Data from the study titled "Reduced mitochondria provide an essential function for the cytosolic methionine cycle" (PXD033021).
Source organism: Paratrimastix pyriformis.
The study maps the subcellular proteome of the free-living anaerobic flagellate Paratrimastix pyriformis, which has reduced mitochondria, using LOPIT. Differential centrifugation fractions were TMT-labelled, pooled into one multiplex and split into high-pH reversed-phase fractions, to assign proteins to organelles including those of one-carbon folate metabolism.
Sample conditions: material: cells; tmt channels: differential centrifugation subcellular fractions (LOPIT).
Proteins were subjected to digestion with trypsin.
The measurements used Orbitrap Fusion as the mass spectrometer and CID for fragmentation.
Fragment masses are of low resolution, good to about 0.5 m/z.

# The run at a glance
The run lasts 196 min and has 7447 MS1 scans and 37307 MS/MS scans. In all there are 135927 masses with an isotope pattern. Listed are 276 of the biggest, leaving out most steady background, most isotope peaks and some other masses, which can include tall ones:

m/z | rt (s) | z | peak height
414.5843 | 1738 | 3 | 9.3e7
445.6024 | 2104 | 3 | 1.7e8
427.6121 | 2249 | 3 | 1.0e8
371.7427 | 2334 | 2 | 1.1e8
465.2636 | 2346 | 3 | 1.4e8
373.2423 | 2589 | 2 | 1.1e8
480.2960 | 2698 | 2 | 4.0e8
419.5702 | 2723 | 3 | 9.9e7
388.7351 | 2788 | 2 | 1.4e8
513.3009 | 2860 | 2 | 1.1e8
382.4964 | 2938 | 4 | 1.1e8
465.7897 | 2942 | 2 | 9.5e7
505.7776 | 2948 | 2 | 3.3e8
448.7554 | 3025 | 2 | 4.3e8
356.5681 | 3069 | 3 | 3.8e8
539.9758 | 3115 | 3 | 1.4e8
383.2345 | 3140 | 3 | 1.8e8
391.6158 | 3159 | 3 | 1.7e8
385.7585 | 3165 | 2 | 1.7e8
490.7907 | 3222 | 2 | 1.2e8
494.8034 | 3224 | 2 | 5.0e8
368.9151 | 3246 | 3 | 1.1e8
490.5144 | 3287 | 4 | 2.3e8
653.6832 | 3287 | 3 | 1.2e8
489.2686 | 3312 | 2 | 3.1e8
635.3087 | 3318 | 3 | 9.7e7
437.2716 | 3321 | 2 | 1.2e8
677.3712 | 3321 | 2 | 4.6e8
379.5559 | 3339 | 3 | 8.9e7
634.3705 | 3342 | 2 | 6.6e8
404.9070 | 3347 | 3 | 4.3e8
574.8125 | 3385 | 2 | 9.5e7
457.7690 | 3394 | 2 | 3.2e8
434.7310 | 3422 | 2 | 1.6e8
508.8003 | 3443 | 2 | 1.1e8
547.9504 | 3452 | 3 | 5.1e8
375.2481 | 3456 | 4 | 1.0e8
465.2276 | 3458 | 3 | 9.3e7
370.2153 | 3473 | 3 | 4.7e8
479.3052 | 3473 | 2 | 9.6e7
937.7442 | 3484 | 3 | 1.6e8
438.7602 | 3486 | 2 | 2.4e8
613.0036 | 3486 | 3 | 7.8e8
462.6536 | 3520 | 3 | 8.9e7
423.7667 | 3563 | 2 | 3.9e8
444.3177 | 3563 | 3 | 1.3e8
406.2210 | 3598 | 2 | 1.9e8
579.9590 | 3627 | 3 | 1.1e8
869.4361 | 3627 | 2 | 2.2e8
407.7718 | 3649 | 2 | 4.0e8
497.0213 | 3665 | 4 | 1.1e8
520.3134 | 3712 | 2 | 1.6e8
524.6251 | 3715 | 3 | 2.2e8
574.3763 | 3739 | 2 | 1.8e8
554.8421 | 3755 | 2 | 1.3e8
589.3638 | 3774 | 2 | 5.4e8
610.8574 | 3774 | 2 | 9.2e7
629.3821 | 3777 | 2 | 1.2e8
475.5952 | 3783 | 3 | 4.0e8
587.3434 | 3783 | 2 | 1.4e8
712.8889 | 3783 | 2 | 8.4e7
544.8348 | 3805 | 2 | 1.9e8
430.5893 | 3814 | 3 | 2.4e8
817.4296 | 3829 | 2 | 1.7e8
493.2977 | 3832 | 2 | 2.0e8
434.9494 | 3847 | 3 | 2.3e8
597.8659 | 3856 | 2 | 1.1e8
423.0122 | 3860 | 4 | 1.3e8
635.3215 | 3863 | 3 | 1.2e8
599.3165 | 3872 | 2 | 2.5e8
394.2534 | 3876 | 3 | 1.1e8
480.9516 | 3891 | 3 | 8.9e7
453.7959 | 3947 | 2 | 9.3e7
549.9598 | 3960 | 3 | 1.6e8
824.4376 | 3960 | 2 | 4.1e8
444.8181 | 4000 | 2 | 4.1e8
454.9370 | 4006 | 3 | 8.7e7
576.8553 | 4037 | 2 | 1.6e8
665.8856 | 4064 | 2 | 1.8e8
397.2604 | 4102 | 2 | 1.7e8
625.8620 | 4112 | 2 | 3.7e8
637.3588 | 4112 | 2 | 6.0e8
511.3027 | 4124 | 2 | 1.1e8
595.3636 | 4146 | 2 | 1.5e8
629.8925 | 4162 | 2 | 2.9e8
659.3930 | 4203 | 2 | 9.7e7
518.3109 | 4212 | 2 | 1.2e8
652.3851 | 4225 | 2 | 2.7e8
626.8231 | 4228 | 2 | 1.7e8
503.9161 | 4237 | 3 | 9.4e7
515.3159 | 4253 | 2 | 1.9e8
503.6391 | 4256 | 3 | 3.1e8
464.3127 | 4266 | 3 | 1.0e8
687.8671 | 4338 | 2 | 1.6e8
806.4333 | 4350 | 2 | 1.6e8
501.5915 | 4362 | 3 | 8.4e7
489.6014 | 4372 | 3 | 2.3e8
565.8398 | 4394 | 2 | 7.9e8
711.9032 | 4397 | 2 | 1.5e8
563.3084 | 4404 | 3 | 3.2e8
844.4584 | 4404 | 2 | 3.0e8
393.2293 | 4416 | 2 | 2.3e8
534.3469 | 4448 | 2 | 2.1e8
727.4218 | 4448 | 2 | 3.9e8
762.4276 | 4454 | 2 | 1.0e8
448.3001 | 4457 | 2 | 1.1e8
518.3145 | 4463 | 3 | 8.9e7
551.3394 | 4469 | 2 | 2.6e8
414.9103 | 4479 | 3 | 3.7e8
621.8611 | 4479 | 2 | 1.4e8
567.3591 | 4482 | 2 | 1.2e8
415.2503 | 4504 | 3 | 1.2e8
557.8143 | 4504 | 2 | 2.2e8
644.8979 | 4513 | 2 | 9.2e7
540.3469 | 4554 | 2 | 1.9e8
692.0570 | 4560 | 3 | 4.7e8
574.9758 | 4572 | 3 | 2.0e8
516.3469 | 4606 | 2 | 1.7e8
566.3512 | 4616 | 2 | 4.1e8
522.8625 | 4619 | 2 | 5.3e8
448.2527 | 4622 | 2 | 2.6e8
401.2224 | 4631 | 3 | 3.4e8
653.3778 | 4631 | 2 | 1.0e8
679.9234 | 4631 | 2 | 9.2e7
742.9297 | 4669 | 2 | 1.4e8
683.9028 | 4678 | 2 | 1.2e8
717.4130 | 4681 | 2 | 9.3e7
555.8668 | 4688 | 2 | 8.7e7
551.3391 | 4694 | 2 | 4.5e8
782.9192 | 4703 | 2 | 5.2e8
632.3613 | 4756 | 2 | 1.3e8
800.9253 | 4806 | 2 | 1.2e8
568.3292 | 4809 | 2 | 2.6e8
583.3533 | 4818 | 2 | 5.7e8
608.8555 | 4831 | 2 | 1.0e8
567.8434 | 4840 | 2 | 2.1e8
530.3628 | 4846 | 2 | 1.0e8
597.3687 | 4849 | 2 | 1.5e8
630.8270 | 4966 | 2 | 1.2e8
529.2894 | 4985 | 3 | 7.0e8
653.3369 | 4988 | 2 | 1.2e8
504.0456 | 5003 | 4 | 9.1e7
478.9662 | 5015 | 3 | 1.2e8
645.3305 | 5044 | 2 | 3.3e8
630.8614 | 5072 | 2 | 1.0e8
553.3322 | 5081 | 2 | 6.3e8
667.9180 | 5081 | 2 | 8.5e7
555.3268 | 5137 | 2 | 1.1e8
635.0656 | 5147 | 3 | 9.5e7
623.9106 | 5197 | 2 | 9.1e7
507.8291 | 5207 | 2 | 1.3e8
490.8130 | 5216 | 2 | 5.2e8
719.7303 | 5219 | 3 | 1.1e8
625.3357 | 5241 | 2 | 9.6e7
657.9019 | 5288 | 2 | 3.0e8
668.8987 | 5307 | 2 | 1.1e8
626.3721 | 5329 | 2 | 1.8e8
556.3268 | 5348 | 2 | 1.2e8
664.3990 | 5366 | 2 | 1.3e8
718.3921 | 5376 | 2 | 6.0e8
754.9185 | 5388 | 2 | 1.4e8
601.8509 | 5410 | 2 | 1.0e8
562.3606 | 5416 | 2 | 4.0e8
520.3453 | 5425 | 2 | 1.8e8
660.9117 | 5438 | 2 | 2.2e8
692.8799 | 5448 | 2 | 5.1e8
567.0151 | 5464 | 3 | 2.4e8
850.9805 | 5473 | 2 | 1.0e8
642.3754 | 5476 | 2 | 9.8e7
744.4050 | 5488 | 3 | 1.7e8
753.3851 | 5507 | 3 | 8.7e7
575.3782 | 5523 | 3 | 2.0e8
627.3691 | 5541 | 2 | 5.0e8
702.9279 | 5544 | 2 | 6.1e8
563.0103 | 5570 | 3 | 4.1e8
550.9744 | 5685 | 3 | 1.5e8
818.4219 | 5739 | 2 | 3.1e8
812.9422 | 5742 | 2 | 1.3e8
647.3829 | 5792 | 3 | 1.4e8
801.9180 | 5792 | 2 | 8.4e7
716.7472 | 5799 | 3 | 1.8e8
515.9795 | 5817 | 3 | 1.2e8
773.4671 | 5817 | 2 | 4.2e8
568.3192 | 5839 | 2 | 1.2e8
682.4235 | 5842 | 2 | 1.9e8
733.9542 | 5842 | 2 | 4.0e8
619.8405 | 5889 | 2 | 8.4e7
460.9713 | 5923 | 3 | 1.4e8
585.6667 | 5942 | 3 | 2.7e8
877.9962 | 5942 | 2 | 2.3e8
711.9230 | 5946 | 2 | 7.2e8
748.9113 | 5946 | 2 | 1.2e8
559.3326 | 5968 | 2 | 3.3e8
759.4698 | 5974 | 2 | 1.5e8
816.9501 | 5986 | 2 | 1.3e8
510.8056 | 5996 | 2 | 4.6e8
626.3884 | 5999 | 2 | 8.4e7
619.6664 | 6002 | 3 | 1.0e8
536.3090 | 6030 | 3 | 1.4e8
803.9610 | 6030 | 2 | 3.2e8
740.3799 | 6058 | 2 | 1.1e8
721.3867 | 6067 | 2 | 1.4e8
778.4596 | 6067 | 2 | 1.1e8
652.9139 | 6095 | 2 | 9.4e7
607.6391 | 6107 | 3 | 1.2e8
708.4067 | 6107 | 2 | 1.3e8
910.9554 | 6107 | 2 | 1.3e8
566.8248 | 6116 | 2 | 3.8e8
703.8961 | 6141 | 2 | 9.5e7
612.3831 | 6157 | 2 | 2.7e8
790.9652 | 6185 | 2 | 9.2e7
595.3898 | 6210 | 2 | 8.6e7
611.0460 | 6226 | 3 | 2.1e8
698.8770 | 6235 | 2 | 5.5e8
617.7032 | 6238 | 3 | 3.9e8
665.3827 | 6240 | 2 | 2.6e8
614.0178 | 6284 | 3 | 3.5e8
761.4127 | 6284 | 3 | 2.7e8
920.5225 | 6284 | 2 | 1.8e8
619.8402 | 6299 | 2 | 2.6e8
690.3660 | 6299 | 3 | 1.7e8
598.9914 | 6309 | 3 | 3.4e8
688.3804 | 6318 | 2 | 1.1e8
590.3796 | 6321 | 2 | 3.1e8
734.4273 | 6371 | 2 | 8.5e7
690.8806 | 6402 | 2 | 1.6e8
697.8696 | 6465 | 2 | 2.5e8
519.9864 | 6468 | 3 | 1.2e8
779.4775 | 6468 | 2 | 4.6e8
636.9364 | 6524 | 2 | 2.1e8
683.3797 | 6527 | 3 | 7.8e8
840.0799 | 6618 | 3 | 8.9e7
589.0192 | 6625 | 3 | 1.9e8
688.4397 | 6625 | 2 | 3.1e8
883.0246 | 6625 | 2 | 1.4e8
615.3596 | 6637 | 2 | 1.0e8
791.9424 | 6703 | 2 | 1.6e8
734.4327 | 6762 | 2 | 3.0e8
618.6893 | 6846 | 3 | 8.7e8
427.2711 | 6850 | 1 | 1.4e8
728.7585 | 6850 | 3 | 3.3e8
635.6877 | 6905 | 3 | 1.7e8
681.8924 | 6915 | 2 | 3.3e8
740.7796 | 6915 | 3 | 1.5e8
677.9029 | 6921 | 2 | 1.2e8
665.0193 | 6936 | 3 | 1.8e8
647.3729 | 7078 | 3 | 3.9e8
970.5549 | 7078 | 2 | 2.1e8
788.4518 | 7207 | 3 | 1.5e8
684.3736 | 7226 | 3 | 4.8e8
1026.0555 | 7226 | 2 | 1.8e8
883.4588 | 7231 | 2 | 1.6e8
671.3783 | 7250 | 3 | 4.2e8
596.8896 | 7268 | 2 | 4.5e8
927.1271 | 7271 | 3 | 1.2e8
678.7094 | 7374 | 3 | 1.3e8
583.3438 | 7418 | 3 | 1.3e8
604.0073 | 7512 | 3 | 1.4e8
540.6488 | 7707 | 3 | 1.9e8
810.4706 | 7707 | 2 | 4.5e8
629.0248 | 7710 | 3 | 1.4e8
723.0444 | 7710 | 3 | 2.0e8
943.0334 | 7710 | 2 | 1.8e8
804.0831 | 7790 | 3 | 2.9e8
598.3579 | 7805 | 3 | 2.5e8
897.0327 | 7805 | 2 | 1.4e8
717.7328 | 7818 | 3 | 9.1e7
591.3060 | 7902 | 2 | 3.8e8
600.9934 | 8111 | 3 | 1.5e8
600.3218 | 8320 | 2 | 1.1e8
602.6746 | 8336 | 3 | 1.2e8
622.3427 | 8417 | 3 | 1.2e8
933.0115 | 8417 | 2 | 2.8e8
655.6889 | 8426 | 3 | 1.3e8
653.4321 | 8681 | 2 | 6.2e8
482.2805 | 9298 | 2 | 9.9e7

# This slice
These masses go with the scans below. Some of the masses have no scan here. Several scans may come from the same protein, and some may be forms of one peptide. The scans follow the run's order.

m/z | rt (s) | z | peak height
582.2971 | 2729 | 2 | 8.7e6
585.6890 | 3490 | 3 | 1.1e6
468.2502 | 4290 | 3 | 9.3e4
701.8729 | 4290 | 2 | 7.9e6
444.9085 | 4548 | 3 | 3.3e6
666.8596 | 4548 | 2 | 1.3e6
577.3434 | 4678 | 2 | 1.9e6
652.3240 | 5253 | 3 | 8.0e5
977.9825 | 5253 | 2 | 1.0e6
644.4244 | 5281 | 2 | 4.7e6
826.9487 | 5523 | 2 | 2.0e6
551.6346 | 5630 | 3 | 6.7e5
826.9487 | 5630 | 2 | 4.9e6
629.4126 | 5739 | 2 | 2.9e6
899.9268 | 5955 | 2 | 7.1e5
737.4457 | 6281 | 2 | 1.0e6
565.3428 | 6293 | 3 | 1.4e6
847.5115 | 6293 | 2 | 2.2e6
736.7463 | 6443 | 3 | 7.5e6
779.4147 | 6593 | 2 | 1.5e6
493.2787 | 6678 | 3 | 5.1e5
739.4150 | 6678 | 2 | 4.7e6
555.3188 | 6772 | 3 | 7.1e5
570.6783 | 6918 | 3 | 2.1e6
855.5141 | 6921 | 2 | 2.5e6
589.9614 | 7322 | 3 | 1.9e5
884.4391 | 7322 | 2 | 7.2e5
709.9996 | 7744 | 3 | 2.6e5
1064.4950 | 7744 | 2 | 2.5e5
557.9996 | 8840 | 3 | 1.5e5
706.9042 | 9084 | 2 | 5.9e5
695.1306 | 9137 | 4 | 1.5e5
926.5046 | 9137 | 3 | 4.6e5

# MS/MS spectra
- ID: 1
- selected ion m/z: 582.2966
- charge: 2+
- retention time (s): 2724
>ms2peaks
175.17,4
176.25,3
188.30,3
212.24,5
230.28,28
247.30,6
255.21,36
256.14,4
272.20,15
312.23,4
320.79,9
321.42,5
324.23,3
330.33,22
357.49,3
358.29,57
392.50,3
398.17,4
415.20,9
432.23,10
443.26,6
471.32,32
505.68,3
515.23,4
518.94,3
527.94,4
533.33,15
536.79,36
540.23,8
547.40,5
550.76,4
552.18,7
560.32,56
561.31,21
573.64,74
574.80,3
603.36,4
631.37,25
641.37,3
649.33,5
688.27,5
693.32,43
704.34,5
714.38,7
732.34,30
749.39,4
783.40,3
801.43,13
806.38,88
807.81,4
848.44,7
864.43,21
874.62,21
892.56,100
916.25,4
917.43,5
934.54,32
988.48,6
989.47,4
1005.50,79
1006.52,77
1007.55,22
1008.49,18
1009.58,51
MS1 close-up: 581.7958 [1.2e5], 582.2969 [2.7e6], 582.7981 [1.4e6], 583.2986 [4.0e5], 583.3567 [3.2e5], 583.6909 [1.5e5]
Likeliest peptide: (tmt)-QLC(cam)TC(cam)PR
Conf.: near certain, 99%
Protein: FZ domain-containing protein (PAPYR_4304, A0ABQ8UK36)
Ion assignments: 175.17 [y1] | 255.21 [y2-17] | 272.20 [y2] | 330.33 [a1] | 358.29 [b1] | 415.20 [y3-17] | 432.23 [y3] | 443.26 [a2] | 471.32 [b2] | 515.23 [y4-18] | 533.33 [y4] | 573.64 [p-18^2] | 603.36 [a3] | 631.37 [b3] | 693.32 [y5] | 714.38 [b4-18] | 732.34 [b4] | 806.38 [y6] | 864.43 [a5] | 892.56 [b5] | 989.47 [b6]

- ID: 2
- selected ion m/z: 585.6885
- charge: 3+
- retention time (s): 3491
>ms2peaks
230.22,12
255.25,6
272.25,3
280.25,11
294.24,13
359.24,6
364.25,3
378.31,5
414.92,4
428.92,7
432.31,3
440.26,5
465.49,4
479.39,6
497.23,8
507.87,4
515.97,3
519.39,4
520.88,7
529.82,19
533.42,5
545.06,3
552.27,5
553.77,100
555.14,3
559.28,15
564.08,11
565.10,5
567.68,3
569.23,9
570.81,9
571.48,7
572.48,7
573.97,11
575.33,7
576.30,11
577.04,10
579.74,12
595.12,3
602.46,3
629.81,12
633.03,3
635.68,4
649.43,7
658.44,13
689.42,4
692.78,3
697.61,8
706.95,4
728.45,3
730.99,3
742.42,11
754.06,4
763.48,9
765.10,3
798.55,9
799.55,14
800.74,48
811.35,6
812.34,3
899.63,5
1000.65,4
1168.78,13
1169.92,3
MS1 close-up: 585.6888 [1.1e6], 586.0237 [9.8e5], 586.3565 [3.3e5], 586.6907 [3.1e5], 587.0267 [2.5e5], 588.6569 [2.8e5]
Likeliest peptide: (tmt)-K(tmt)PATTTLSGPAPR
Conf.: near certain, 99%
Protein: Uncharacterized protein (PAPYR_7973, A0ABQ8UBK2)
Ion assignments: 255.25 [y2-17] | 272.25 [y2] | 294.24 [b1^2] | 428.92 [b4^2] | 440.26 [y4] | 497.23 [y5] | 529.82 [b6^2] | 579.74 [p-18^3] | 629.81 [b8^2] | 658.44 [b9^2] | 697.61 [y7] | 706.95 [b10^2] | 742.42 [b11^2] | 798.55 [y8] | 899.63 [y9] | 1000.65 [y10] | 1168.78 [y12] | 1169.92 [y12 isotope]

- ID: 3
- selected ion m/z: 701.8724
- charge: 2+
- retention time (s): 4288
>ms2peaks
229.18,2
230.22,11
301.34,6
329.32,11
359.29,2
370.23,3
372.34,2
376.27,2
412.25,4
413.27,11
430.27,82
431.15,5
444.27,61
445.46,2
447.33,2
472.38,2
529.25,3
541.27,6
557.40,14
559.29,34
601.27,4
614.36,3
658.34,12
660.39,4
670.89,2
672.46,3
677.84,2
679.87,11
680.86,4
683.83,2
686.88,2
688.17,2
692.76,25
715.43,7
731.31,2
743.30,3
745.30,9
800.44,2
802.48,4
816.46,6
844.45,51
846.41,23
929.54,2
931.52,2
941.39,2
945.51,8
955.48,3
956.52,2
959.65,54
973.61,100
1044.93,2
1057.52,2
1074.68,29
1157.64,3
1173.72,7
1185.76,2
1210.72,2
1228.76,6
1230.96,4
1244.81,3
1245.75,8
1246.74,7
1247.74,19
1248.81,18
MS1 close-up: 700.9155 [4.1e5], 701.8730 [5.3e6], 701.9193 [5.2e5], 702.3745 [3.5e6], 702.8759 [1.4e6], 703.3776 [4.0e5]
Likeliest peptide: (tmt)-VDITGEEPSAR
Conf.: near certain, 99%
Protein: Uncharacterized protein (PAPYR_7973, A0ABQ8UBK2)
Ion assignments: 229.18 [y2-17] | 301.34 [a1] | 329.32 [b1] | 412.25 [y4-18] | 413.27 [y4-17] | 430.27 [y4] | 431.15 [y4 isotope] | 444.27 [b2] | 445.46 [b2 isotope] | 541.27 [y5-18] | 557.40 [b3] | 559.29 [y5] | 658.34 [b4] | 692.76 [p-18^2] | 715.43 [b5] | 745.30 [y7] | 816.46 [a6] | 844.45 [b6] | 846.41 [y8] | 945.51 [a7] | 955.48 [b7-18] | 959.65 [y9] | 973.61 [b7] | 1057.52 [y10-17] | 1074.68 [y10] | 1157.64 [b9] | 1210.72 [b10-18] | 1228.76 [b10]

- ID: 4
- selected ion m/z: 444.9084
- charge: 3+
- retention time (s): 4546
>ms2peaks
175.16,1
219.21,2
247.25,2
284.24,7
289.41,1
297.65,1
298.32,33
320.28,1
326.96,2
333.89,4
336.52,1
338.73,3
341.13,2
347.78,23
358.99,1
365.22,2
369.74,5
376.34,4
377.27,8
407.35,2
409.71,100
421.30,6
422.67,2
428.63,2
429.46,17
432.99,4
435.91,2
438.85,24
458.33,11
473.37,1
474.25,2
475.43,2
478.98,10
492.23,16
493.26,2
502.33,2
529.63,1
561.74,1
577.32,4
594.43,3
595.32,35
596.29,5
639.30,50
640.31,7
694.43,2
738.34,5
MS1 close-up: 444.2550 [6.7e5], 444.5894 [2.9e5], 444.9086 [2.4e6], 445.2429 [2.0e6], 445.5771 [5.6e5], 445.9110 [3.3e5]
Likeliest peptide: (tmt)-IDHVFDTTR
Conf.: near certain, 99%
Protein: Uncharacterized protein (PAPYR_7973, A0ABQ8UBK2)
Ion assignments: 298.32 [b3^2] | 338.73 [b4-18^2] | 347.78 [b4^2] | 369.74 [y6^2] | 377.27 [y3] | 421.30 [b5^2] | 429.46 [y7-18^2] | 458.33 [b2] | 478.98 [b6^2] | 492.23 [y4] | 493.26 [y4 isotope] | 577.32 [b3-18] | 595.32 [b3] | 596.29 [b3 isotope] | 639.30 [y5] | 640.31 [y5 isotope] | 694.43 [b4] | 738.34 [y6]

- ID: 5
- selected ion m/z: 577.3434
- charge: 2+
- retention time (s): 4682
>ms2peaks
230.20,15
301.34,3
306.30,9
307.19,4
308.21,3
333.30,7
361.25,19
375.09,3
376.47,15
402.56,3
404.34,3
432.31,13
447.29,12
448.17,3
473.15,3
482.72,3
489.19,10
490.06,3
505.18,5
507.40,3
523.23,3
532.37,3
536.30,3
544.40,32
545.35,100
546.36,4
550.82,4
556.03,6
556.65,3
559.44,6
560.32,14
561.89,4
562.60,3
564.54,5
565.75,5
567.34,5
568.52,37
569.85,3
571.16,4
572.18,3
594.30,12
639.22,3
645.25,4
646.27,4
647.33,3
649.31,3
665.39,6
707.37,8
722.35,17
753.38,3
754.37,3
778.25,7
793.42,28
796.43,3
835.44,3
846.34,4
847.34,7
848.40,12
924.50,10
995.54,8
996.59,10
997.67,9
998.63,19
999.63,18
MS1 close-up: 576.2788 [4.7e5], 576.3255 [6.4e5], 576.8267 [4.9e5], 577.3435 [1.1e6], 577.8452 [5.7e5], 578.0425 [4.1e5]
Likeliest peptide: (tmt)-MAGAFAK(tmt)
Conf.: near certain, 99%
Protein: B12 binding domain protein (PAPYR_6477, A0ABQ8UFC7)
Ion assignments: 361.25 [b1] | 376.47 [y1] | 404.34 [a2] | 432.31 [b2] | 447.29 [y2] | 448.17 [y2 isotope] | 489.19 [b3] | 490.06 [b3 isotope] | 560.32 [b4] | 568.52 [p-18^2] | 594.30 [y3] | 665.39 [y4] | 707.37 [b5] | 722.35 [y5] | 778.25 [b6] | 793.42 [y6]

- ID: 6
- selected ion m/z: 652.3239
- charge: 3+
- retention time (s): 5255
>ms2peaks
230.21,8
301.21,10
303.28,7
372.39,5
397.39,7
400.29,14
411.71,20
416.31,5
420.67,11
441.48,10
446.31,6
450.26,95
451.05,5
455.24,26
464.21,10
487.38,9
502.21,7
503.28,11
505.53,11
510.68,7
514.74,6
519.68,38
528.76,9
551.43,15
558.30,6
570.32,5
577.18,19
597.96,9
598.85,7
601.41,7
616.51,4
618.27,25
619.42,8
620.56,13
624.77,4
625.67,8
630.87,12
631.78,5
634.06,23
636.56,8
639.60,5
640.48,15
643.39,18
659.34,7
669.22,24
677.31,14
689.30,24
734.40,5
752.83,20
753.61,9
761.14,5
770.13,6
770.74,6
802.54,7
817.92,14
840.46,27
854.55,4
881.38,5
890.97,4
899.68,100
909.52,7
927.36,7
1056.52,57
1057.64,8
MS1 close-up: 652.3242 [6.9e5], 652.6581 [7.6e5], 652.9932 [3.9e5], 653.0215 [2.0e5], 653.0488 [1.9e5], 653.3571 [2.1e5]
Likeliest peptide: (tmt)-SDGSTYSEPLADSLQR
Conf.: near certain, 99%
Protein: ceramide glucosyltransferase (PAPYR_7177, A0ABQ8UHK1)
Ion assignments: 303.28 [y2] | 416.31 [y3] | 420.67 [b6^2] | 450.26 [y8^2] | 464.21 [b7^2] | 503.28 [y4] | 514.74 [y9^2] | 519.68 [b8-18^2] | 528.76 [b8^2] | 577.18 [b9^2] | 618.27 [y5] | 619.42 [y5 isotope] | 624.77 [b10-18^2] | 630.87 [y11-18^2] | 634.06 [b10^2] | 659.34 [b5-18] | 669.22 [b11^2] | 677.31 [b5] | 689.30 [y6] | 802.54 [y7] | 817.92 [b14-18^2] | 840.46 [b6] | 890.97 [b15^2] | 899.68 [y8] | 927.36 [b7] | 1056.52 [b8] | 1057.64 [b8 isotope]

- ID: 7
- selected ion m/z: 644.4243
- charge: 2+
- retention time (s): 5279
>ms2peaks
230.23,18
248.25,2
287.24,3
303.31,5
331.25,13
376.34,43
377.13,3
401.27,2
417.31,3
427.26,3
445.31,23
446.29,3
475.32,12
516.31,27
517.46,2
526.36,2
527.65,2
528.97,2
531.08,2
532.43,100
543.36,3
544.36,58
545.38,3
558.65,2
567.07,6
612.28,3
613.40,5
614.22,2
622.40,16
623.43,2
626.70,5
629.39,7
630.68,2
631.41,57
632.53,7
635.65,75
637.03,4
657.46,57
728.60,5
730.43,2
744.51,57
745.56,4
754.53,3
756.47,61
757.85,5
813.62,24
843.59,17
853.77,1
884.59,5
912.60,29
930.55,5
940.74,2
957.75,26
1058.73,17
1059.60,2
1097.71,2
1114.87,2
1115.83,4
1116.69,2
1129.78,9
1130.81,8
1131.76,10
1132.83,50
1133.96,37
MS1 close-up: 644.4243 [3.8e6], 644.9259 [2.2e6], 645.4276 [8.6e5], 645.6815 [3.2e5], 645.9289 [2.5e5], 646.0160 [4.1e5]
Likeliest peptide: (tmt)-TNVLVGVK(tmt)
Conf.: near certain, 99%
Protein: Ribosomal RNA-processing protein 42 (PAPYR_3831, A0ABQ8URE8)
Ion assignments: 303.31 [a1] | 331.25 [b1] | 376.34 [y1] | 417.31 [a2] | 427.26 [b2-18] | 445.31 [b2] | 446.29 [b2 isotope] | 475.32 [y2] | 516.31 [a3] | 526.36 [b3-18] | 532.43 [y3] | 544.36 [b3] | 545.38 [b3 isotope] | 631.41 [y4] | 632.53 [y4 isotope] | 635.65 [p-18^2] | 657.46 [b4] | 728.60 [a5] | 744.51 [y5] | 745.56 [y5 isotope] | 756.47 [b5] | 813.62 [b6] | 843.59 [y6] | 884.59 [a7] | 912.60 [b7] | 957.75 [y7]

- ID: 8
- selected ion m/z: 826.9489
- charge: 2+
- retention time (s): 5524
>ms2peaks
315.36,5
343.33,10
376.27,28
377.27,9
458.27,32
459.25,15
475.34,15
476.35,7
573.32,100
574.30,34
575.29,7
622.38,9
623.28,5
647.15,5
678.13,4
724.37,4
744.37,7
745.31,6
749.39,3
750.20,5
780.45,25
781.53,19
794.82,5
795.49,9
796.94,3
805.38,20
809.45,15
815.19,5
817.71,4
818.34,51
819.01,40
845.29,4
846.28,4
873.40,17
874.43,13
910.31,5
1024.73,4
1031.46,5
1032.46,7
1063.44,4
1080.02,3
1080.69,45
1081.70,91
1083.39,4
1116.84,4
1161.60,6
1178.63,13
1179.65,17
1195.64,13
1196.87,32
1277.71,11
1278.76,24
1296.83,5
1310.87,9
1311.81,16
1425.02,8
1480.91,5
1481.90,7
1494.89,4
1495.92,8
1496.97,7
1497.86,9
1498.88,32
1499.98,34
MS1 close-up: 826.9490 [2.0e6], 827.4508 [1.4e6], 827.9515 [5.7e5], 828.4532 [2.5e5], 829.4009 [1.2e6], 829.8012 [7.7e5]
Likeliest peptide: (tmt)-LDN(deam)GNEGTFVK(tmt)
Conf.: near certain, 98%
Protein: 60S ribosomal protein L7 (PAPYR_6524, A0ABQ8UI34)
Ion assignments: 315.36 [a1] | 343.33 [b1] | 376.27 [y1] | 377.27 [y1 isotope] | 458.27 [b2] | 475.34 [y2] | 573.32 [b3] | 574.30 [b3 isotope] | 622.38 [y3] | 744.37 [b5] | 780.45 [y5] | 818.34 [p-18^2] | 873.40 [b6] | 1031.46 [b8] | 1080.69 [y8] | 1161.60 [b9-17] | 1178.63 [b9 or y9-17] | 1195.64 [y9] | 1277.71 [b10]

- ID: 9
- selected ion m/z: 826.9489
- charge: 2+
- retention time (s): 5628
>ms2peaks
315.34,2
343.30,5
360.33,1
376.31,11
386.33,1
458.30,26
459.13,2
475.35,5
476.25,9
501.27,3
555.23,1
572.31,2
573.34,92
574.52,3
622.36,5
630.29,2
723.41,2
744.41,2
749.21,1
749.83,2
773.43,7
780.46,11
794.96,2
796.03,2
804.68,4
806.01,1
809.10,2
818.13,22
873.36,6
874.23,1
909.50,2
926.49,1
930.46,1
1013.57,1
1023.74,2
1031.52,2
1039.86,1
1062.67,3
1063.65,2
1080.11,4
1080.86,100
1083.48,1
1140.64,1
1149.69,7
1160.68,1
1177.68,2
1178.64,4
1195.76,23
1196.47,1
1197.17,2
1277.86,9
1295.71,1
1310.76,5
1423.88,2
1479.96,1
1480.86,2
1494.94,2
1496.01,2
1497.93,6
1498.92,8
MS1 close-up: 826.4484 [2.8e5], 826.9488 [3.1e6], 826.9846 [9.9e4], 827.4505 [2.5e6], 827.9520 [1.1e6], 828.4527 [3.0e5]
The same precursor as scan 8, but 2 min later. Shared peaks include that scan's b8, b10, y1, y2, y3, y5, y8 and y9.
Likeliest peptide: (tmt)-LDN(deam)GNEGTFVK(tmt)
Conf.: near certain, 98%
Protein: 60S ribosomal protein L7 (PAPYR_6524, A0ABQ8UI34)
Ion assignments: 315.34 [a1] | 343.30 [b1] | 376.31 [y1] | 458.30 [b2] | 459.13 [b2 isotope] | 475.35 [y2] | 573.34 [b3] | 574.52 [b3 isotope] | 622.36 [y3] | 723.41 [y4] | 744.41 [b5] | 780.46 [y5] | 818.13 [p-18^2] | 873.36 [b6] | 874.23 [b6 isotope] | 909.50 [y6] | 930.46 [b7] | 1031.52 [b8] | 1062.67 [y8-18] | 1080.86 [y8] | 1177.68 [y9-18] | 1195.76 [y9] | 1277.86 [b10] | 1310.76 [y10]

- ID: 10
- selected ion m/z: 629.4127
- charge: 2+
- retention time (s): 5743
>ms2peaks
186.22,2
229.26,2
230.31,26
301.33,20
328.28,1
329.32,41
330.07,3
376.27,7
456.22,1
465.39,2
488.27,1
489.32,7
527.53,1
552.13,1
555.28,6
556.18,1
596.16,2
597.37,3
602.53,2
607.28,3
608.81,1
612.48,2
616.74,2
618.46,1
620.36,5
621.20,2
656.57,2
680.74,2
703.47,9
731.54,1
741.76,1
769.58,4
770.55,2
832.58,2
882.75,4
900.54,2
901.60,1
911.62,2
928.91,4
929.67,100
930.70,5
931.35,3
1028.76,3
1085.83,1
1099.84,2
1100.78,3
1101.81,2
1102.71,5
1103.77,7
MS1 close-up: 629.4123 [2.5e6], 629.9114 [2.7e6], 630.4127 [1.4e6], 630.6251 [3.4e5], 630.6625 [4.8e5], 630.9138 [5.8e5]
Likeliest peptide: (tmt)-VPETILK(tmt)
Conf.: near certain, 99%
Protein: 60S ribosomal protein L7 (PAPYR_6524, A0ABQ8UI34)
Ion assignments: 301.33 [a1] | 329.32 [b1] | 376.27 [y1] | 489.32 [y2] | 555.28 [b3] | 556.18 [b3 isotope] | 602.53 [y3] | 703.47 [y4] | 769.58 [b5] | 770.55 [b5 isotope] | 882.75 [b6] | 929.67 [y6] | 930.70 [y6 isotope]

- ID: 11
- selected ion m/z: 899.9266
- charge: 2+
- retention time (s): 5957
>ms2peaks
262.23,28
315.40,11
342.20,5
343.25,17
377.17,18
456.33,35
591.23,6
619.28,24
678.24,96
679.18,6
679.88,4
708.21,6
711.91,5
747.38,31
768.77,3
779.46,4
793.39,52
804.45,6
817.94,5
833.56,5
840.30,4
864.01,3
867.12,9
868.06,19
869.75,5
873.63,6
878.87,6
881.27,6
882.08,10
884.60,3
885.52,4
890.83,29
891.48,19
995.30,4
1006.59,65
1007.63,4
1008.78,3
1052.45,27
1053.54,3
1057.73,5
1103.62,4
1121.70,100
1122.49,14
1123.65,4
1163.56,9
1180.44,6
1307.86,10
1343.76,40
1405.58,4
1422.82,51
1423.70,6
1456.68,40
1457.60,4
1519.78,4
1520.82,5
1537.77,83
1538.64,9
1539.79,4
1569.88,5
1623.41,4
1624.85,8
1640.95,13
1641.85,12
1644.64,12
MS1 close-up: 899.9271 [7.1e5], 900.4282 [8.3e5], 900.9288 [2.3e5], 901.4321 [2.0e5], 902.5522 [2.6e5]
Likeliest peptide: (tmt)-IIYQGSDDWDDSR
Conf.: near certain, 99%
Protein: Uncharacterized protein (PAPYR_10396, A0ABQ8U8M6)
Ion assignments: 262.23 [y2] | 315.40 [a1] | 343.25 [b1] | 377.17 [y3] | 456.33 [b2] | 619.28 [b3] | 678.24 [y5] | 679.18 [y5 isotope] | 747.38 [b4] | 793.39 [y6] | 804.45 [b5] | 873.63 [b6-18] | 890.83 [p-18^2] | 995.30 [y8] | 1006.59 [b7] | 1007.63 [b7 isotope] | 1052.45 [y9] | 1053.54 [y9 isotope] | 1103.62 [b8-18] | 1121.70 [b8] | 1163.56 [y10-17] | 1180.44 [y10] | 1307.86 [b9] | 1343.76 [y11] | 1405.58 [b10-17] | 1422.82 [b10] | 1423.70 [b10 isotope] | 1456.68 [y12] | 1457.60 [y12 isotope] | 1519.78 [b11-18] | 1520.82 [b11-17] | 1537.77 [b11] | 1538.64 [b11 isotope] | 1624.85 [b12]

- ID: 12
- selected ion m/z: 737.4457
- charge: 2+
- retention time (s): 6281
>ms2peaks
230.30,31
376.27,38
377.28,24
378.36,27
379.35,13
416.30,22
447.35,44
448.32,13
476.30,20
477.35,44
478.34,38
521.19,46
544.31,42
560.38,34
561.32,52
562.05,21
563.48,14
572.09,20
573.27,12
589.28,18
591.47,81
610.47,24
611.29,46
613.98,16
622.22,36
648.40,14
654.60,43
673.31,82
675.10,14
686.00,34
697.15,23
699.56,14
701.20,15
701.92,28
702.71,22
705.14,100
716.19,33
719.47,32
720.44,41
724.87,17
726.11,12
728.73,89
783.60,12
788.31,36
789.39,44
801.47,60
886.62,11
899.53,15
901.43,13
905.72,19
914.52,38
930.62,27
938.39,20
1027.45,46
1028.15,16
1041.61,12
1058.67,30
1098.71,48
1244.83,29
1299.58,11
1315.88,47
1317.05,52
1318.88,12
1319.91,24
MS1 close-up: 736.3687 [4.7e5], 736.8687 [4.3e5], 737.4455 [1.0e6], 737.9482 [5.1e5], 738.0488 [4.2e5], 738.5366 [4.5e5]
Likeliest peptide: (tmt)-WQEQLLAK(tmt)
Conf.: near certain, 99%
Protein: Charged multivesicular body protein 6 (PAPYR_4089, A0ABQ8UKF6)
Ion assignments: 376.27 [y1] | 416.30 [b1] | 447.35 [y2] | 448.32 [y2 isotope] | 544.31 [b2] | 560.38 [y3] | 673.31 [b3] | 728.73 [p-18^2] | 801.47 [y5] | 914.52 [b5] | 930.62 [y6] | 1027.45 [b6] | 1041.61 [y7-17] | 1058.67 [y7] | 1098.71 [b7]

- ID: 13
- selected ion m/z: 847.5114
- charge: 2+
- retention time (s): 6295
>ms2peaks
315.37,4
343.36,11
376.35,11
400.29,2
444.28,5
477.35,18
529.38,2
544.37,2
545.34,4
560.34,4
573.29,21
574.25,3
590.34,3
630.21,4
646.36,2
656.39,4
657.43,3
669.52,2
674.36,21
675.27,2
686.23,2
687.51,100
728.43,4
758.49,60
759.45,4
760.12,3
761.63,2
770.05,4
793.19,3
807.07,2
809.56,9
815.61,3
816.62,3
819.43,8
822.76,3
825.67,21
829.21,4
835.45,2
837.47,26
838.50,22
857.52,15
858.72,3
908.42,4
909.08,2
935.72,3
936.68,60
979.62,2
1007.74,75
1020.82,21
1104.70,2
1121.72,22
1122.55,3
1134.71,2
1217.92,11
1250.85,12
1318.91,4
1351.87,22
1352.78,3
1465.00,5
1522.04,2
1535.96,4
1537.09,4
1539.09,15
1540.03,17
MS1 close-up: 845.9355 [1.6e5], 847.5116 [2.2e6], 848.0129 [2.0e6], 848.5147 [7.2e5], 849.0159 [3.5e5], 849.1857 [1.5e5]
Likeliest peptide: (tmt)-LTETYVAPITK(tmt)
Conf.: near certain, 99%
Protein: Uncharacterized protein (PAPYR_7973, A0ABQ8UBK2)
Ion assignments: 315.37 [a1] | 343.36 [b1] | 376.35 [y1] | 444.28 [b2] | 477.35 [y2] | 545.34 [a3] | 573.29 [b3] | 574.25 [b3 isotope] | 590.34 [y3] | 646.36 [a4] | 656.39 [b4-18] | 669.52 [y4-18] | 674.36 [b4] | 675.27 [b4 isotope] | 687.51 [y4] | 758.49 [y5] | 759.45 [y5 isotope] | 809.56 [a5] | 819.43 [b5-18] | 837.47 [b5] | 857.52 [y6] | 936.68 [b6] | 979.62 [a7] | 1007.74 [b7] | 1020.82 [y7] | 1121.72 [y8] | 1122.55 [y8 isotope] | 1217.92 [b9] | 1250.85 [y9] | 1318.91 [b10] | 1351.87 [y10] | 1352.78 [y10 isotope]

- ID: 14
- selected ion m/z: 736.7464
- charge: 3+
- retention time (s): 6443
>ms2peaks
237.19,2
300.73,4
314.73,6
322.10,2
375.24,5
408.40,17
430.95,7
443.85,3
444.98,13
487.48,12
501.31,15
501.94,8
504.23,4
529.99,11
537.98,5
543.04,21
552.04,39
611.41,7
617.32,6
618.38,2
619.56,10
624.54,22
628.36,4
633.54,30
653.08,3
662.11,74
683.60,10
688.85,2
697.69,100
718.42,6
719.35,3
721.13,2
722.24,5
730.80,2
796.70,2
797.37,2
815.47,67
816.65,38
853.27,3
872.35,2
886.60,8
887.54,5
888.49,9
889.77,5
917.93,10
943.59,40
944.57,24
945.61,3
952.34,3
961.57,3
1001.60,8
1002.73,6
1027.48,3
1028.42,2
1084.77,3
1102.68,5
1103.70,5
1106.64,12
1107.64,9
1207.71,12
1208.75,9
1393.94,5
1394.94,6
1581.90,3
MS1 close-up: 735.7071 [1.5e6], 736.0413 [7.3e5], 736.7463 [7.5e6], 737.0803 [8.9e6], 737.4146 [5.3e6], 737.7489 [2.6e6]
Likeliest peptide: (tmt)-RIEPYITYGAPTLESIR
Conf.: near certain, 99%
Protein: 60S ribosomal protein L7 (PAPYR_6524, A0ABQ8UI34)
Ion assignments: 314.73 [b3^2] | 375.24 [y3] | 408.40 [y7^2] | 443.85 [y8^2] | 444.98 [b5^2] | 501.31 [b6^2] | 504.23 [y4] | 543.04 [b7-18^2] | 552.04 [b7^2] | 611.41 [b3-17] | 617.32 [y5] | 618.38 [y5 isotope] | 624.54 [b8-18^2] | 628.36 [b3] | 633.54 [b8^2] | 662.11 [b9^2] | 697.69 [b10^2] | 718.42 [y6] | 719.35 [y6 isotope] | 730.80 [p-18^3] | 796.70 [b12^2] | 815.47 [y7] | 816.65 [y7 isotope] | 853.27 [b13^2] | 886.60 [y8] | 887.54 [y8 isotope] | 888.49 [b5] | 917.93 [b14^2] | 943.59 [y9] | 944.57 [y9 isotope] | 1001.60 [b6] | 1002.73 [b6 isotope] | 1084.77 [b7-18] | 1102.68 [b7] | 1106.64 [y10] | 1107.64 [y10 isotope] | 1207.71 [y11] | 1208.75 [y11 isotope] | 1393.94 [b10]

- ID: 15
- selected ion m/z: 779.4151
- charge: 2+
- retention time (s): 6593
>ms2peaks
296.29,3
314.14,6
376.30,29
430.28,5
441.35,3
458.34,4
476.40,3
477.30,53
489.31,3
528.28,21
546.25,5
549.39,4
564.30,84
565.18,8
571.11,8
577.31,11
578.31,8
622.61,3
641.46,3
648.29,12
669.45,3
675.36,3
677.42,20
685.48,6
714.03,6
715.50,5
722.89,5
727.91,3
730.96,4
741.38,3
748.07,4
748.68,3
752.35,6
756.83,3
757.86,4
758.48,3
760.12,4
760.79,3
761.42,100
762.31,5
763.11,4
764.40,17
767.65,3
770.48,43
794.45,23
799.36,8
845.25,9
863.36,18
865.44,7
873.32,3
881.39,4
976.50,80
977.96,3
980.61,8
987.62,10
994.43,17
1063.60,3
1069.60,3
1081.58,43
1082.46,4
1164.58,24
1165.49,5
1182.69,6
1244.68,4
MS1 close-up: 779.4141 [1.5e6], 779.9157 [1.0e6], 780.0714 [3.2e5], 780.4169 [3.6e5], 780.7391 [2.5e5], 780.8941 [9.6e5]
Likeliest peptide: (ac)-ASLYTDTSISTK(tmt)
Conf.: near certain, 99%
Protein: Nuclear cap-binding protein subunit 2 (PAPYR_4334, A0ABQ8UMT3)
Ion assignments: 296.29 [b3-18] | 314.14 [b3] | 376.30 [y1] | 477.30 [y2] | 546.25 [y3-18] | 564.30 [y3] | 565.18 [y3 isotope] | 578.31 [b5] | 675.36 [b6-18] | 677.42 [y4] | 722.89 [y11^2] | 764.40 [y5] | 770.48 [p-18^2] | 794.45 [b7] | 863.36 [b8-18] | 865.44 [y6] | 881.39 [b8] | 976.50 [b9-18] | 980.61 [y7] | 994.43 [b9] | 1081.58 [y8] | 1082.46 [y8 isotope] | 1164.58 [b11-18] | 1165.49 [b11-18 isotope] | 1182.69 [b11] | 1244.68 [y9]

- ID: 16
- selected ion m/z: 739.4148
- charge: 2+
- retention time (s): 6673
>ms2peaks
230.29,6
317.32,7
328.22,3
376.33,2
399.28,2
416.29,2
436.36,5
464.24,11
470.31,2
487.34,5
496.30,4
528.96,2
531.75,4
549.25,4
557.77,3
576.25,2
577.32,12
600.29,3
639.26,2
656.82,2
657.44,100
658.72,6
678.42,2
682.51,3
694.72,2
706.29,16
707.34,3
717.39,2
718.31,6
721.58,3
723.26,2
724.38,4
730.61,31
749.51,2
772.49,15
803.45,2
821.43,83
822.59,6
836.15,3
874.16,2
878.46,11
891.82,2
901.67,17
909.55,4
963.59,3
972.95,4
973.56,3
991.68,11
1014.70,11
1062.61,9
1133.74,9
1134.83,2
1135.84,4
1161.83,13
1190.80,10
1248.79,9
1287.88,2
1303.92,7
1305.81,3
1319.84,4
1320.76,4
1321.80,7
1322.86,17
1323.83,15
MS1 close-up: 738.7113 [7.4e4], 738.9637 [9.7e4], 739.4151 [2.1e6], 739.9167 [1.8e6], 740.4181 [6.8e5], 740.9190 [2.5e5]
Likeliest peptide: (tmt)-SFIEDGIAAGIR
Conf.: near certain, 99%
Protein: Ribosomal RNA-processing protein 42 (PAPYR_3831, A0ABQ8URE8)
Ion assignments: 317.32 [b1] | 328.22 [y3-17] | 399.28 [y4-17] | 416.29 [y4] | 436.36 [a2] | 464.24 [b2] | 470.31 [y5-17] | 487.34 [y5] | 577.32 [b3] | 657.44 [y7] | 706.29 [b4] | 707.34 [b4 isotope] | 730.61 [p-18^2] | 772.49 [y8] | 803.45 [b5-18] | 821.43 [b5] | 822.59 [b5 isotope] | 878.46 [b6] | 901.67 [y9] | 963.59 [a7] | 973.56 [b7-18] | 991.68 [b7] | 1014.70 [y10] | 1062.61 [b8] | 1133.74 [b9] | 1134.83 [b9 isotope] | 1161.83 [y11] | 1190.80 [b10] | 1303.92 [b11]

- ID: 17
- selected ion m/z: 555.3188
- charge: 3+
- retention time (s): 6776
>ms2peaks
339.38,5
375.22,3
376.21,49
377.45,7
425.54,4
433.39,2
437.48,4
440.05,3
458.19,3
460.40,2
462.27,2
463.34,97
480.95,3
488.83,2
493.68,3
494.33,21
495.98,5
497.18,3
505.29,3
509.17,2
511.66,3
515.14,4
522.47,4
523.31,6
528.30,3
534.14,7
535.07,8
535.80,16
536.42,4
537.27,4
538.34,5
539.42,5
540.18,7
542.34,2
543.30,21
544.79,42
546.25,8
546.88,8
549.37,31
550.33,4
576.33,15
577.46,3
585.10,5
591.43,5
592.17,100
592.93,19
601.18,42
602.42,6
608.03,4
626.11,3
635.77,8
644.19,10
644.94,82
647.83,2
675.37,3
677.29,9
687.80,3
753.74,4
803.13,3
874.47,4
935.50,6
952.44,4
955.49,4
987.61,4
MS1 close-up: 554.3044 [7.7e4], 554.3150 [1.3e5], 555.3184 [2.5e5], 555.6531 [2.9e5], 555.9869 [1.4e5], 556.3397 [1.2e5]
Likeliest peptide: (tmt)-DNWSAALTISK(tmt)
Conf.: near certain, 99%
Protein: Ubiquitin-conjugating enzyme E2 E1 (PAPYR_8038, A0ABQ8UG33)
Ion assignments: 376.21 [y1] | 463.34 [y2] | 494.33 [b7^2] | 535.80 [b8-18^2] | 544.79 [b8^2] | 549.37 [p-18^3] | 576.33 [y3] | 577.46 [y3 isotope] | 592.17 [b9-18^2] | 601.18 [b9^2] | 635.77 [b10-18^2] | 644.94 [b10^2] | 677.29 [y4] | 874.47 [b6]

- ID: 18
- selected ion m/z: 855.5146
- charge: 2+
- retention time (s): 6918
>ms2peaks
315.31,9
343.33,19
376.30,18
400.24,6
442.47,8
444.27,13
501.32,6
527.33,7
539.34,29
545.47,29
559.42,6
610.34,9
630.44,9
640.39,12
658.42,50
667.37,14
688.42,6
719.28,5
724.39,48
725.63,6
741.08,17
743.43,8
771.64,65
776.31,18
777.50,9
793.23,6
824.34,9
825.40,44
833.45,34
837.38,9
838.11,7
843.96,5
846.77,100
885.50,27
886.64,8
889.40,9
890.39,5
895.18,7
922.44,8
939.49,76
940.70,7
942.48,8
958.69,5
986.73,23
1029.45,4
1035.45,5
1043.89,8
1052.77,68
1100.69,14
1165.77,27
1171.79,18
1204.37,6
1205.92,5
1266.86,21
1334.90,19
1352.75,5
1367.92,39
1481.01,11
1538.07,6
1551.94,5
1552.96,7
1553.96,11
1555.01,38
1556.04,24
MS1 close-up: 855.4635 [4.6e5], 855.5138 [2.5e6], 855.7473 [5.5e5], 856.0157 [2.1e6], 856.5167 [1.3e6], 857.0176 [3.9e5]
Likeliest peptide: (tmt)-LTTLLNTGGAYK(tmt)
Conf.: near certain, 99%
Protein: Ribosomal RNA-processing protein 42 (PAPYR_3831, A0ABQ8URE8)
Ion assignments: 315.31 [a1] | 343.33 [b1] | 376.30 [y1] | 444.27 [b2] | 527.33 [b3-18] | 539.34 [y2] | 545.47 [b3] | 610.34 [y3] | 630.44 [a4] | 640.39 [b4-18] | 658.42 [b4] | 667.37 [y4] | 724.39 [y5] | 743.43 [a5] | 771.64 [b5] | 825.40 [y6] | 846.77 [p-18^2] | 885.50 [b6] | 886.64 [b6 isotope] | 922.44 [y7-17] | 939.49 [y7] | 958.69 [a7] | 986.73 [b7] | 1043.89 [b8] | 1052.77 [y8] | 1100.69 [b9] | 1165.77 [y9] | 1171.79 [b10] | 1266.86 [y10] | 1334.90 [b11] | 1367.92 [y11]

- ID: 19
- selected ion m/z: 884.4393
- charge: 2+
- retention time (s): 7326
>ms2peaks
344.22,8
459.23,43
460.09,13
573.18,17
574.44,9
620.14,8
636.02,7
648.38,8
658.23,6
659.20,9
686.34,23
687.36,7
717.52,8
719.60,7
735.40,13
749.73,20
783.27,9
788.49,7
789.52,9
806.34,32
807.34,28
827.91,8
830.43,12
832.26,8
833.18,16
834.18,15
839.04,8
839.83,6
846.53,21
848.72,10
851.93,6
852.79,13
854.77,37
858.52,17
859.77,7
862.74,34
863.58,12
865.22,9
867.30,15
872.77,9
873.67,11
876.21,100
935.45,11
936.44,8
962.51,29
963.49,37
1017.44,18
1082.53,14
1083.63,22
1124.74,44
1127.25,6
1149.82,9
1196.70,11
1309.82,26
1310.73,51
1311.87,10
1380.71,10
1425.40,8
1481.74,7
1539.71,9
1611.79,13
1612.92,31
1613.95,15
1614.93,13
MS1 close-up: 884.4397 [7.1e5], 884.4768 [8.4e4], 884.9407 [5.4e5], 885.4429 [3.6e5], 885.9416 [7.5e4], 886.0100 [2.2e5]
Likeliest peptide: (tmt)-NDNIFEWC(cam)ATIR
Conf.: near certain, 99%
Protein: Ubiquitin-conjugating enzyme E2 E1 (PAPYR_8038, A0ABQ8UG33)
Ion assignments: 344.22 [b1] | 459.23 [b2] | 460.09 [b2 isotope] | 573.18 [b3] | 658.23 [a4] | 686.34 [b4] | 687.36 [b4 isotope] | 788.49 [y6-18] | 806.34 [y6] | 935.45 [y7] | 936.44 [y7 isotope] | 962.51 [b6] | 1082.53 [y8]

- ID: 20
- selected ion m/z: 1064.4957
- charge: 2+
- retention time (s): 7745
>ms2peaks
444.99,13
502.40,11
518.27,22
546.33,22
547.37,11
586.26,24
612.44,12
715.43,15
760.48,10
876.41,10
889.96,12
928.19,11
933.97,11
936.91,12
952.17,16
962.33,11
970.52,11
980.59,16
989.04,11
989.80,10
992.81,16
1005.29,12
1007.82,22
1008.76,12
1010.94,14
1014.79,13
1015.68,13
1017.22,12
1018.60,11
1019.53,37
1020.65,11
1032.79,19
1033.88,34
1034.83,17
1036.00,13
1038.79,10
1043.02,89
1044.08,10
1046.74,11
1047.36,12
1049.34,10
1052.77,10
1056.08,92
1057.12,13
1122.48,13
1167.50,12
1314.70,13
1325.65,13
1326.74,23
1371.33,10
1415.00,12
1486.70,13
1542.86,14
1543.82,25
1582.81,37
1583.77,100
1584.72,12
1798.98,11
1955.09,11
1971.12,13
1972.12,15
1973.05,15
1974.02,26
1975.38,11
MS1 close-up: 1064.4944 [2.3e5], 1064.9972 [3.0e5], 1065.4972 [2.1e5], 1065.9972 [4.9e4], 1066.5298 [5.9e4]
Likeliest peptide: (tmt)-TNTPC(cam)GFC(cam)FVEFYTR
Conf.: near certain, 99%
Protein: Nuclear cap-binding protein subunit 2 (PAPYR_4334, A0ABQ8UMT3)
Ion assignments: 518.27 [a3] | 546.33 [b3] | 586.26 [y4] | 715.43 [y5] | 1167.50 [b8] | 1314.70 [b9] | 1325.65 [y10] | 1542.86 [b11] | 1582.81 [y12]

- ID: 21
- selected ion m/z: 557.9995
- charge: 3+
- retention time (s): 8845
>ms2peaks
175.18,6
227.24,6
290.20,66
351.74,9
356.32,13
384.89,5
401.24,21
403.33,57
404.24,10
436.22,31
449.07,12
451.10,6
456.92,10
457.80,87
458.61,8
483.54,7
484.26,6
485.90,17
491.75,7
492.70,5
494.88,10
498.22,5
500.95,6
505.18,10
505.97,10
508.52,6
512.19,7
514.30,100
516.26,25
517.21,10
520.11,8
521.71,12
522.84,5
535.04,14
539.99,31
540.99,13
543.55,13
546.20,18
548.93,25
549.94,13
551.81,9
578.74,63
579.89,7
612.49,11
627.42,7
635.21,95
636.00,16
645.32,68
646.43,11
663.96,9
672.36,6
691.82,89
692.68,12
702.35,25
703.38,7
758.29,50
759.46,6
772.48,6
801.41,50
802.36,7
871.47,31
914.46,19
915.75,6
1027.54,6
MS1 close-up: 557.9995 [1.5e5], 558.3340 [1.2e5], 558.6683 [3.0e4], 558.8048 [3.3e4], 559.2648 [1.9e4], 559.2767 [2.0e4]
Likeliest peptide: (tmt)-SLSGQVLIELLDR
Conf.: near certain, 99%
Protein: Ribosomal RNA-processing protein 42 (PAPYR_3831, A0ABQ8URE8)
Ion assignments: 175.18 [y1] | 290.20 [y2] | 351.74 [b5^2] | 401.24 [b6^2] | 403.33 [y3] | 404.24 [y3 isotope] | 436.22 [y7^2] | 457.80 [b7^2] | 485.90 [y8^2] | 498.22 [y4-18] | 505.18 [b8-18^2] | 514.30 [b8^2] | 516.26 [y4] | 578.74 [b9^2 or y10^2] | 635.21 [b10^2] | 645.32 [y5] | 646.43 [y5 isotope] | 691.82 [b11^2] | 702.35 [b5] | 703.38 [b5 isotope] | 758.29 [y6] | 759.46 [y6 isotope] | 801.41 [b6] | 802.36 [b6 isotope] | 871.47 [y7] | 914.46 [b7] | 1027.54 [b8]

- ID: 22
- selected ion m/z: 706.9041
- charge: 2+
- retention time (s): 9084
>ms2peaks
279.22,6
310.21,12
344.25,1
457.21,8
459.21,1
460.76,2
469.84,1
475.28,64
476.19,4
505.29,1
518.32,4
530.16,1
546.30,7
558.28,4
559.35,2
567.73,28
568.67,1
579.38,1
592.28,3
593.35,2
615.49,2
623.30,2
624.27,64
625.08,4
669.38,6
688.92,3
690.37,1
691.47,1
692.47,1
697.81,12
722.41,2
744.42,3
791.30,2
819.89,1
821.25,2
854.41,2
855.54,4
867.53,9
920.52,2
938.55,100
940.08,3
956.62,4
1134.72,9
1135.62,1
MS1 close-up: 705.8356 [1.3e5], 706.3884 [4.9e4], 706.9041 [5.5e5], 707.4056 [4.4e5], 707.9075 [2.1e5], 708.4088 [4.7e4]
Likeliest peptide: (tmt)-NIPDPTAPVLF
Conf.: near certain, 99%
Protein: 60S ribosomal protein L7 (PAPYR_6524, A0ABQ8UI34)
Ion assignments: 279.22 [y2] | 344.25 [b1] | 475.28 [y4] | 476.19 [y4 isotope] | 546.30 [y5] | 669.38 [b4] | 697.81 [p-18^2] | 744.42 [y7] | 867.53 [b6] | 920.52 [b7-18] | 938.55 [b7] | 956.62 [y9] | 1134.72 [b9] | 1135.62 [b9 isotope]

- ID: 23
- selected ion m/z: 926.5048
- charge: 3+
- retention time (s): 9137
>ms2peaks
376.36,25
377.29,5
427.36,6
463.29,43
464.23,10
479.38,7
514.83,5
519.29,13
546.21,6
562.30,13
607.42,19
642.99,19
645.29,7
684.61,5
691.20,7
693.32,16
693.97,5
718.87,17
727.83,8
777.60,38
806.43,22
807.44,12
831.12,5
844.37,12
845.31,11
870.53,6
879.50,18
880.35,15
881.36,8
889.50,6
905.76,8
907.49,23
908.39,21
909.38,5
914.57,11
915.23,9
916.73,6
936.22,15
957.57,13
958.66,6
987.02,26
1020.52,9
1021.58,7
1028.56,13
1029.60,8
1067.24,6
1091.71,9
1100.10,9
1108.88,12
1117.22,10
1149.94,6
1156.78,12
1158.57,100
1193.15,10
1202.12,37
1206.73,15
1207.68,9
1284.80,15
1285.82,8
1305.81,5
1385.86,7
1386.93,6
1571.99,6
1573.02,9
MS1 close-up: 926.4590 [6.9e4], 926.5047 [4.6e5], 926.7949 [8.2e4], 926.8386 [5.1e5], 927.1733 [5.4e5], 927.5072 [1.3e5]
Likeliest peptide: (tmt)-AAFPEVLAQGATSVDALTDEVSK(tmt)
Conf.: near certain, 99%
Protein: Uncharacterized protein (PAPYR_7973, A0ABQ8UBK2)
Ion assignments: 376.36 [y1] | 377.29 [y1 isotope] | 463.29 [y2] | 464.23 [y2 isotope] | 519.29 [b3] | 546.21 [y8^2] | 562.30 [y3] | 607.42 [b10^2] | 642.99 [b11^2] | 684.61 [b12-18^2] | 693.32 [b12^2] | 727.83 [b13-18^2] | 777.60 [b14-18^2] | 806.43 [y5] | 807.44 [y5 isotope] | 844.37 [b6] | 870.53 [b16-18^2] | 879.50 [b16^2] | 889.50 [y6-18] | 907.49 [y6] | 936.22 [b17^2] | 957.57 [b7] | 958.66 [b7 isotope] | 987.02 [b18^2] | 1020.52 [y7] | 1021.58 [y7 isotope] | 1028.56 [b8] | 1029.60 [b8 isotope] | 1091.71 [y8] | 1108.88 [b20^2] | 1156.78 [b9] | 1158.57 [b21^2] | 1206.73 [y9] | 1207.68 [y9 isotope] | 1284.80 [b11] | 1285.82 [b11 isotope] | 1305.81 [y10] | 1385.86 [b12] | 1386.93 [b12 isotope] | 1571.99 [b14]

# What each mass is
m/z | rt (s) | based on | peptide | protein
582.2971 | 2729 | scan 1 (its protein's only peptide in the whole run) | (tmt)-QLC(cam)TC(cam)PR | FZ domain-containing protein (A0ABQ8UK36) (rests on one peptide)
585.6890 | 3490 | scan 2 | (tmt)-K(tmt)PATTTLSGPAPR | Uncharacterized protein (A0ABQ8UBK2)
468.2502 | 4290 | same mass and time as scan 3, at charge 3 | (tmt)-VDITGEEPSAR | Uncharacterized protein (A0ABQ8UBK2)
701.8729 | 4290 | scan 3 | (tmt)-VDITGEEPSAR | Uncharacterized protein (A0ABQ8UBK2)
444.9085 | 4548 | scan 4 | (tmt)-IDHVFDTTR | Uncharacterized protein (A0ABQ8UBK2)
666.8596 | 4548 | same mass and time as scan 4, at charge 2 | (tmt)-IDHVFDTTR | Uncharacterized protein (A0ABQ8UBK2)
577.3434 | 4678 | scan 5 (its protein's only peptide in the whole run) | (tmt)-MAGAFAK(tmt) | B12 binding domain protein (A0ABQ8UFC7) (rests on one peptide)
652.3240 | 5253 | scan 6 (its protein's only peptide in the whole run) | (tmt)-SDGSTYSEPLADSLQR | ceramide glucosyltransferase (A0ABQ8UHK1) (rests on one peptide)
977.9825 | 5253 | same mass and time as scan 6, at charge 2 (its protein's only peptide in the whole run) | (tmt)-SDGSTYSEPLADSLQR | ceramide glucosyltransferase (A0ABQ8UHK1) (rests on one peptide)
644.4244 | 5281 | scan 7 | (tmt)-TNVLVGVK(tmt) | Ribosomal RNA-processing protein 42 (A0ABQ8URE8)
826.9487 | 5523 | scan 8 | (tmt)-LDN(deam)GNEGTFVK(tmt) | 60S ribosomal protein L7 (A0ABQ8UI34)
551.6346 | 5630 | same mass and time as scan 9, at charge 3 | (tmt)-LDN(deam)GNEGTFVK(tmt) | 60S ribosomal protein L7 (A0ABQ8UI34)
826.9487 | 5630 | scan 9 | (tmt)-LDN(deam)GNEGTFVK(tmt) | 60S ribosomal protein L7 (A0ABQ8UI34)
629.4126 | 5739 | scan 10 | (tmt)-VPETILK(tmt) | 60S ribosomal protein L7 (A0ABQ8UI34)
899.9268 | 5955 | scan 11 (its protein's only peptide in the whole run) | (tmt)-IIYQGSDDWDDSR | Uncharacterized protein (A0ABQ8U8M6) (rests on one peptide)
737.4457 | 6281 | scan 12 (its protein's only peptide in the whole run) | (tmt)-WQEQLLAK(tmt) | Charged multivesicular body protein 6 (A0ABQ8UKF6) (rests on one peptide)
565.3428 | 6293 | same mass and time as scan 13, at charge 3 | (tmt)-LTETYVAPITK(tmt) | Uncharacterized protein (A0ABQ8UBK2)
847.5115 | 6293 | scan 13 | (tmt)-LTETYVAPITK(tmt) | Uncharacterized protein (A0ABQ8UBK2)
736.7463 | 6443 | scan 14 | (tmt)-RIEPYITYGAPTLESIR | 60S ribosomal protein L7 (A0ABQ8UI34)
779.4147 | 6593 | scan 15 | (ac)-ASLYTDTSISTK(tmt) | Nuclear cap-binding protein subunit 2 (A0ABQ8UMT3)
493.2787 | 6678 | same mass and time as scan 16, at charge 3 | (tmt)-SFIEDGIAAGIR | Ribosomal RNA-processing protein 42 (A0ABQ8URE8)
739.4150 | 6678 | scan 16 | (tmt)-SFIEDGIAAGIR | Ribosomal RNA-processing protein 42 (A0ABQ8URE8)
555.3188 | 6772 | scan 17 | (tmt)-DNWSAALTISK(tmt) | Ubiquitin-conjugating enzyme E2 E1 (A0ABQ8UG33)
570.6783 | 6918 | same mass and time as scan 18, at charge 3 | (tmt)-LTTLLNTGGAYK(tmt) | Ribosomal RNA-processing protein 42 (A0ABQ8URE8)
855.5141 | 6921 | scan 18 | (tmt)-LTTLLNTGGAYK(tmt) | Ribosomal RNA-processing protein 42 (A0ABQ8URE8)
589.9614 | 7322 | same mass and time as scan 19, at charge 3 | (tmt)-NDNIFEWC(cam)ATIR | Ubiquitin-conjugating enzyme E2 E1 (A0ABQ8UG33)
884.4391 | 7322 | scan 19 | (tmt)-NDNIFEWC(cam)ATIR | Ubiquitin-conjugating enzyme E2 E1 (A0ABQ8UG33)
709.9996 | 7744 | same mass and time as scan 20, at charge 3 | (tmt)-TNTPC(cam)GFC(cam)FVEFYTR | Nuclear cap-binding protein subunit 2 (A0ABQ8UMT3)
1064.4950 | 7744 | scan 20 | (tmt)-TNTPC(cam)GFC(cam)FVEFYTR | Nuclear cap-binding protein subunit 2 (A0ABQ8UMT3)
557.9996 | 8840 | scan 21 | (tmt)-SLSGQVLIELLDR | Ribosomal RNA-processing protein 42 (A0ABQ8URE8)
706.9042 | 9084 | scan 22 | (tmt)-NIPDPTAPVLF | 60S ribosomal protein L7 (A0ABQ8UI34)
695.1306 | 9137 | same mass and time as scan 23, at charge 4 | (tmt)-AAFPEVLAQGATSVDALTDEVSK(tmt) | Uncharacterized protein (A0ABQ8UBK2)
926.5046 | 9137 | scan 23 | (tmt)-AAFPEVLAQGATSVDALTDEVSK(tmt) | Uncharacterized protein (A0ABQ8UBK2)

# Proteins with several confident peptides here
- Scans 2, 3, 4, 13 and 23: 5 peptides of Uncharacterized protein (PAPYR_7973, A0ABQ8UBK2). These scans cover residues 193-203, 306-318, 459-469, 510-518 and 530-552 of its 643 residues.
- Scans 7, 16, 18 and 21: 4 peptides of Ribosomal RNA-processing protein 42 (PAPYR_3831, A0ABQ8URE8). These scans cover residues 8-19, 56-63, 176-187 and 325-337 of its 412 residues.
- Scans 8, 9, 10, 14 and 22: 4 peptides of 60S ribosomal protein L7 (PAPYR_6524, A0ABQ8UI34). These scans cover residues 11-17, 80-90, 113-123 and 134-150 of its 248 residues.
- Scans 15 and 20: 2 peptides of Nuclear cap-binding protein subunit 2 (PAPYR_4334, A0ABQ8UMT3). These scans cover residues 2-13 and 71-85 of its 174 residues.
- Scans 17 and 19: 2 peptides of Ubiquitin-conjugating enzyme E2 E1 (PAPYR_8038, A0ABQ8UG33). These scans cover residues 39-50 and 103-113 of its 159 residues.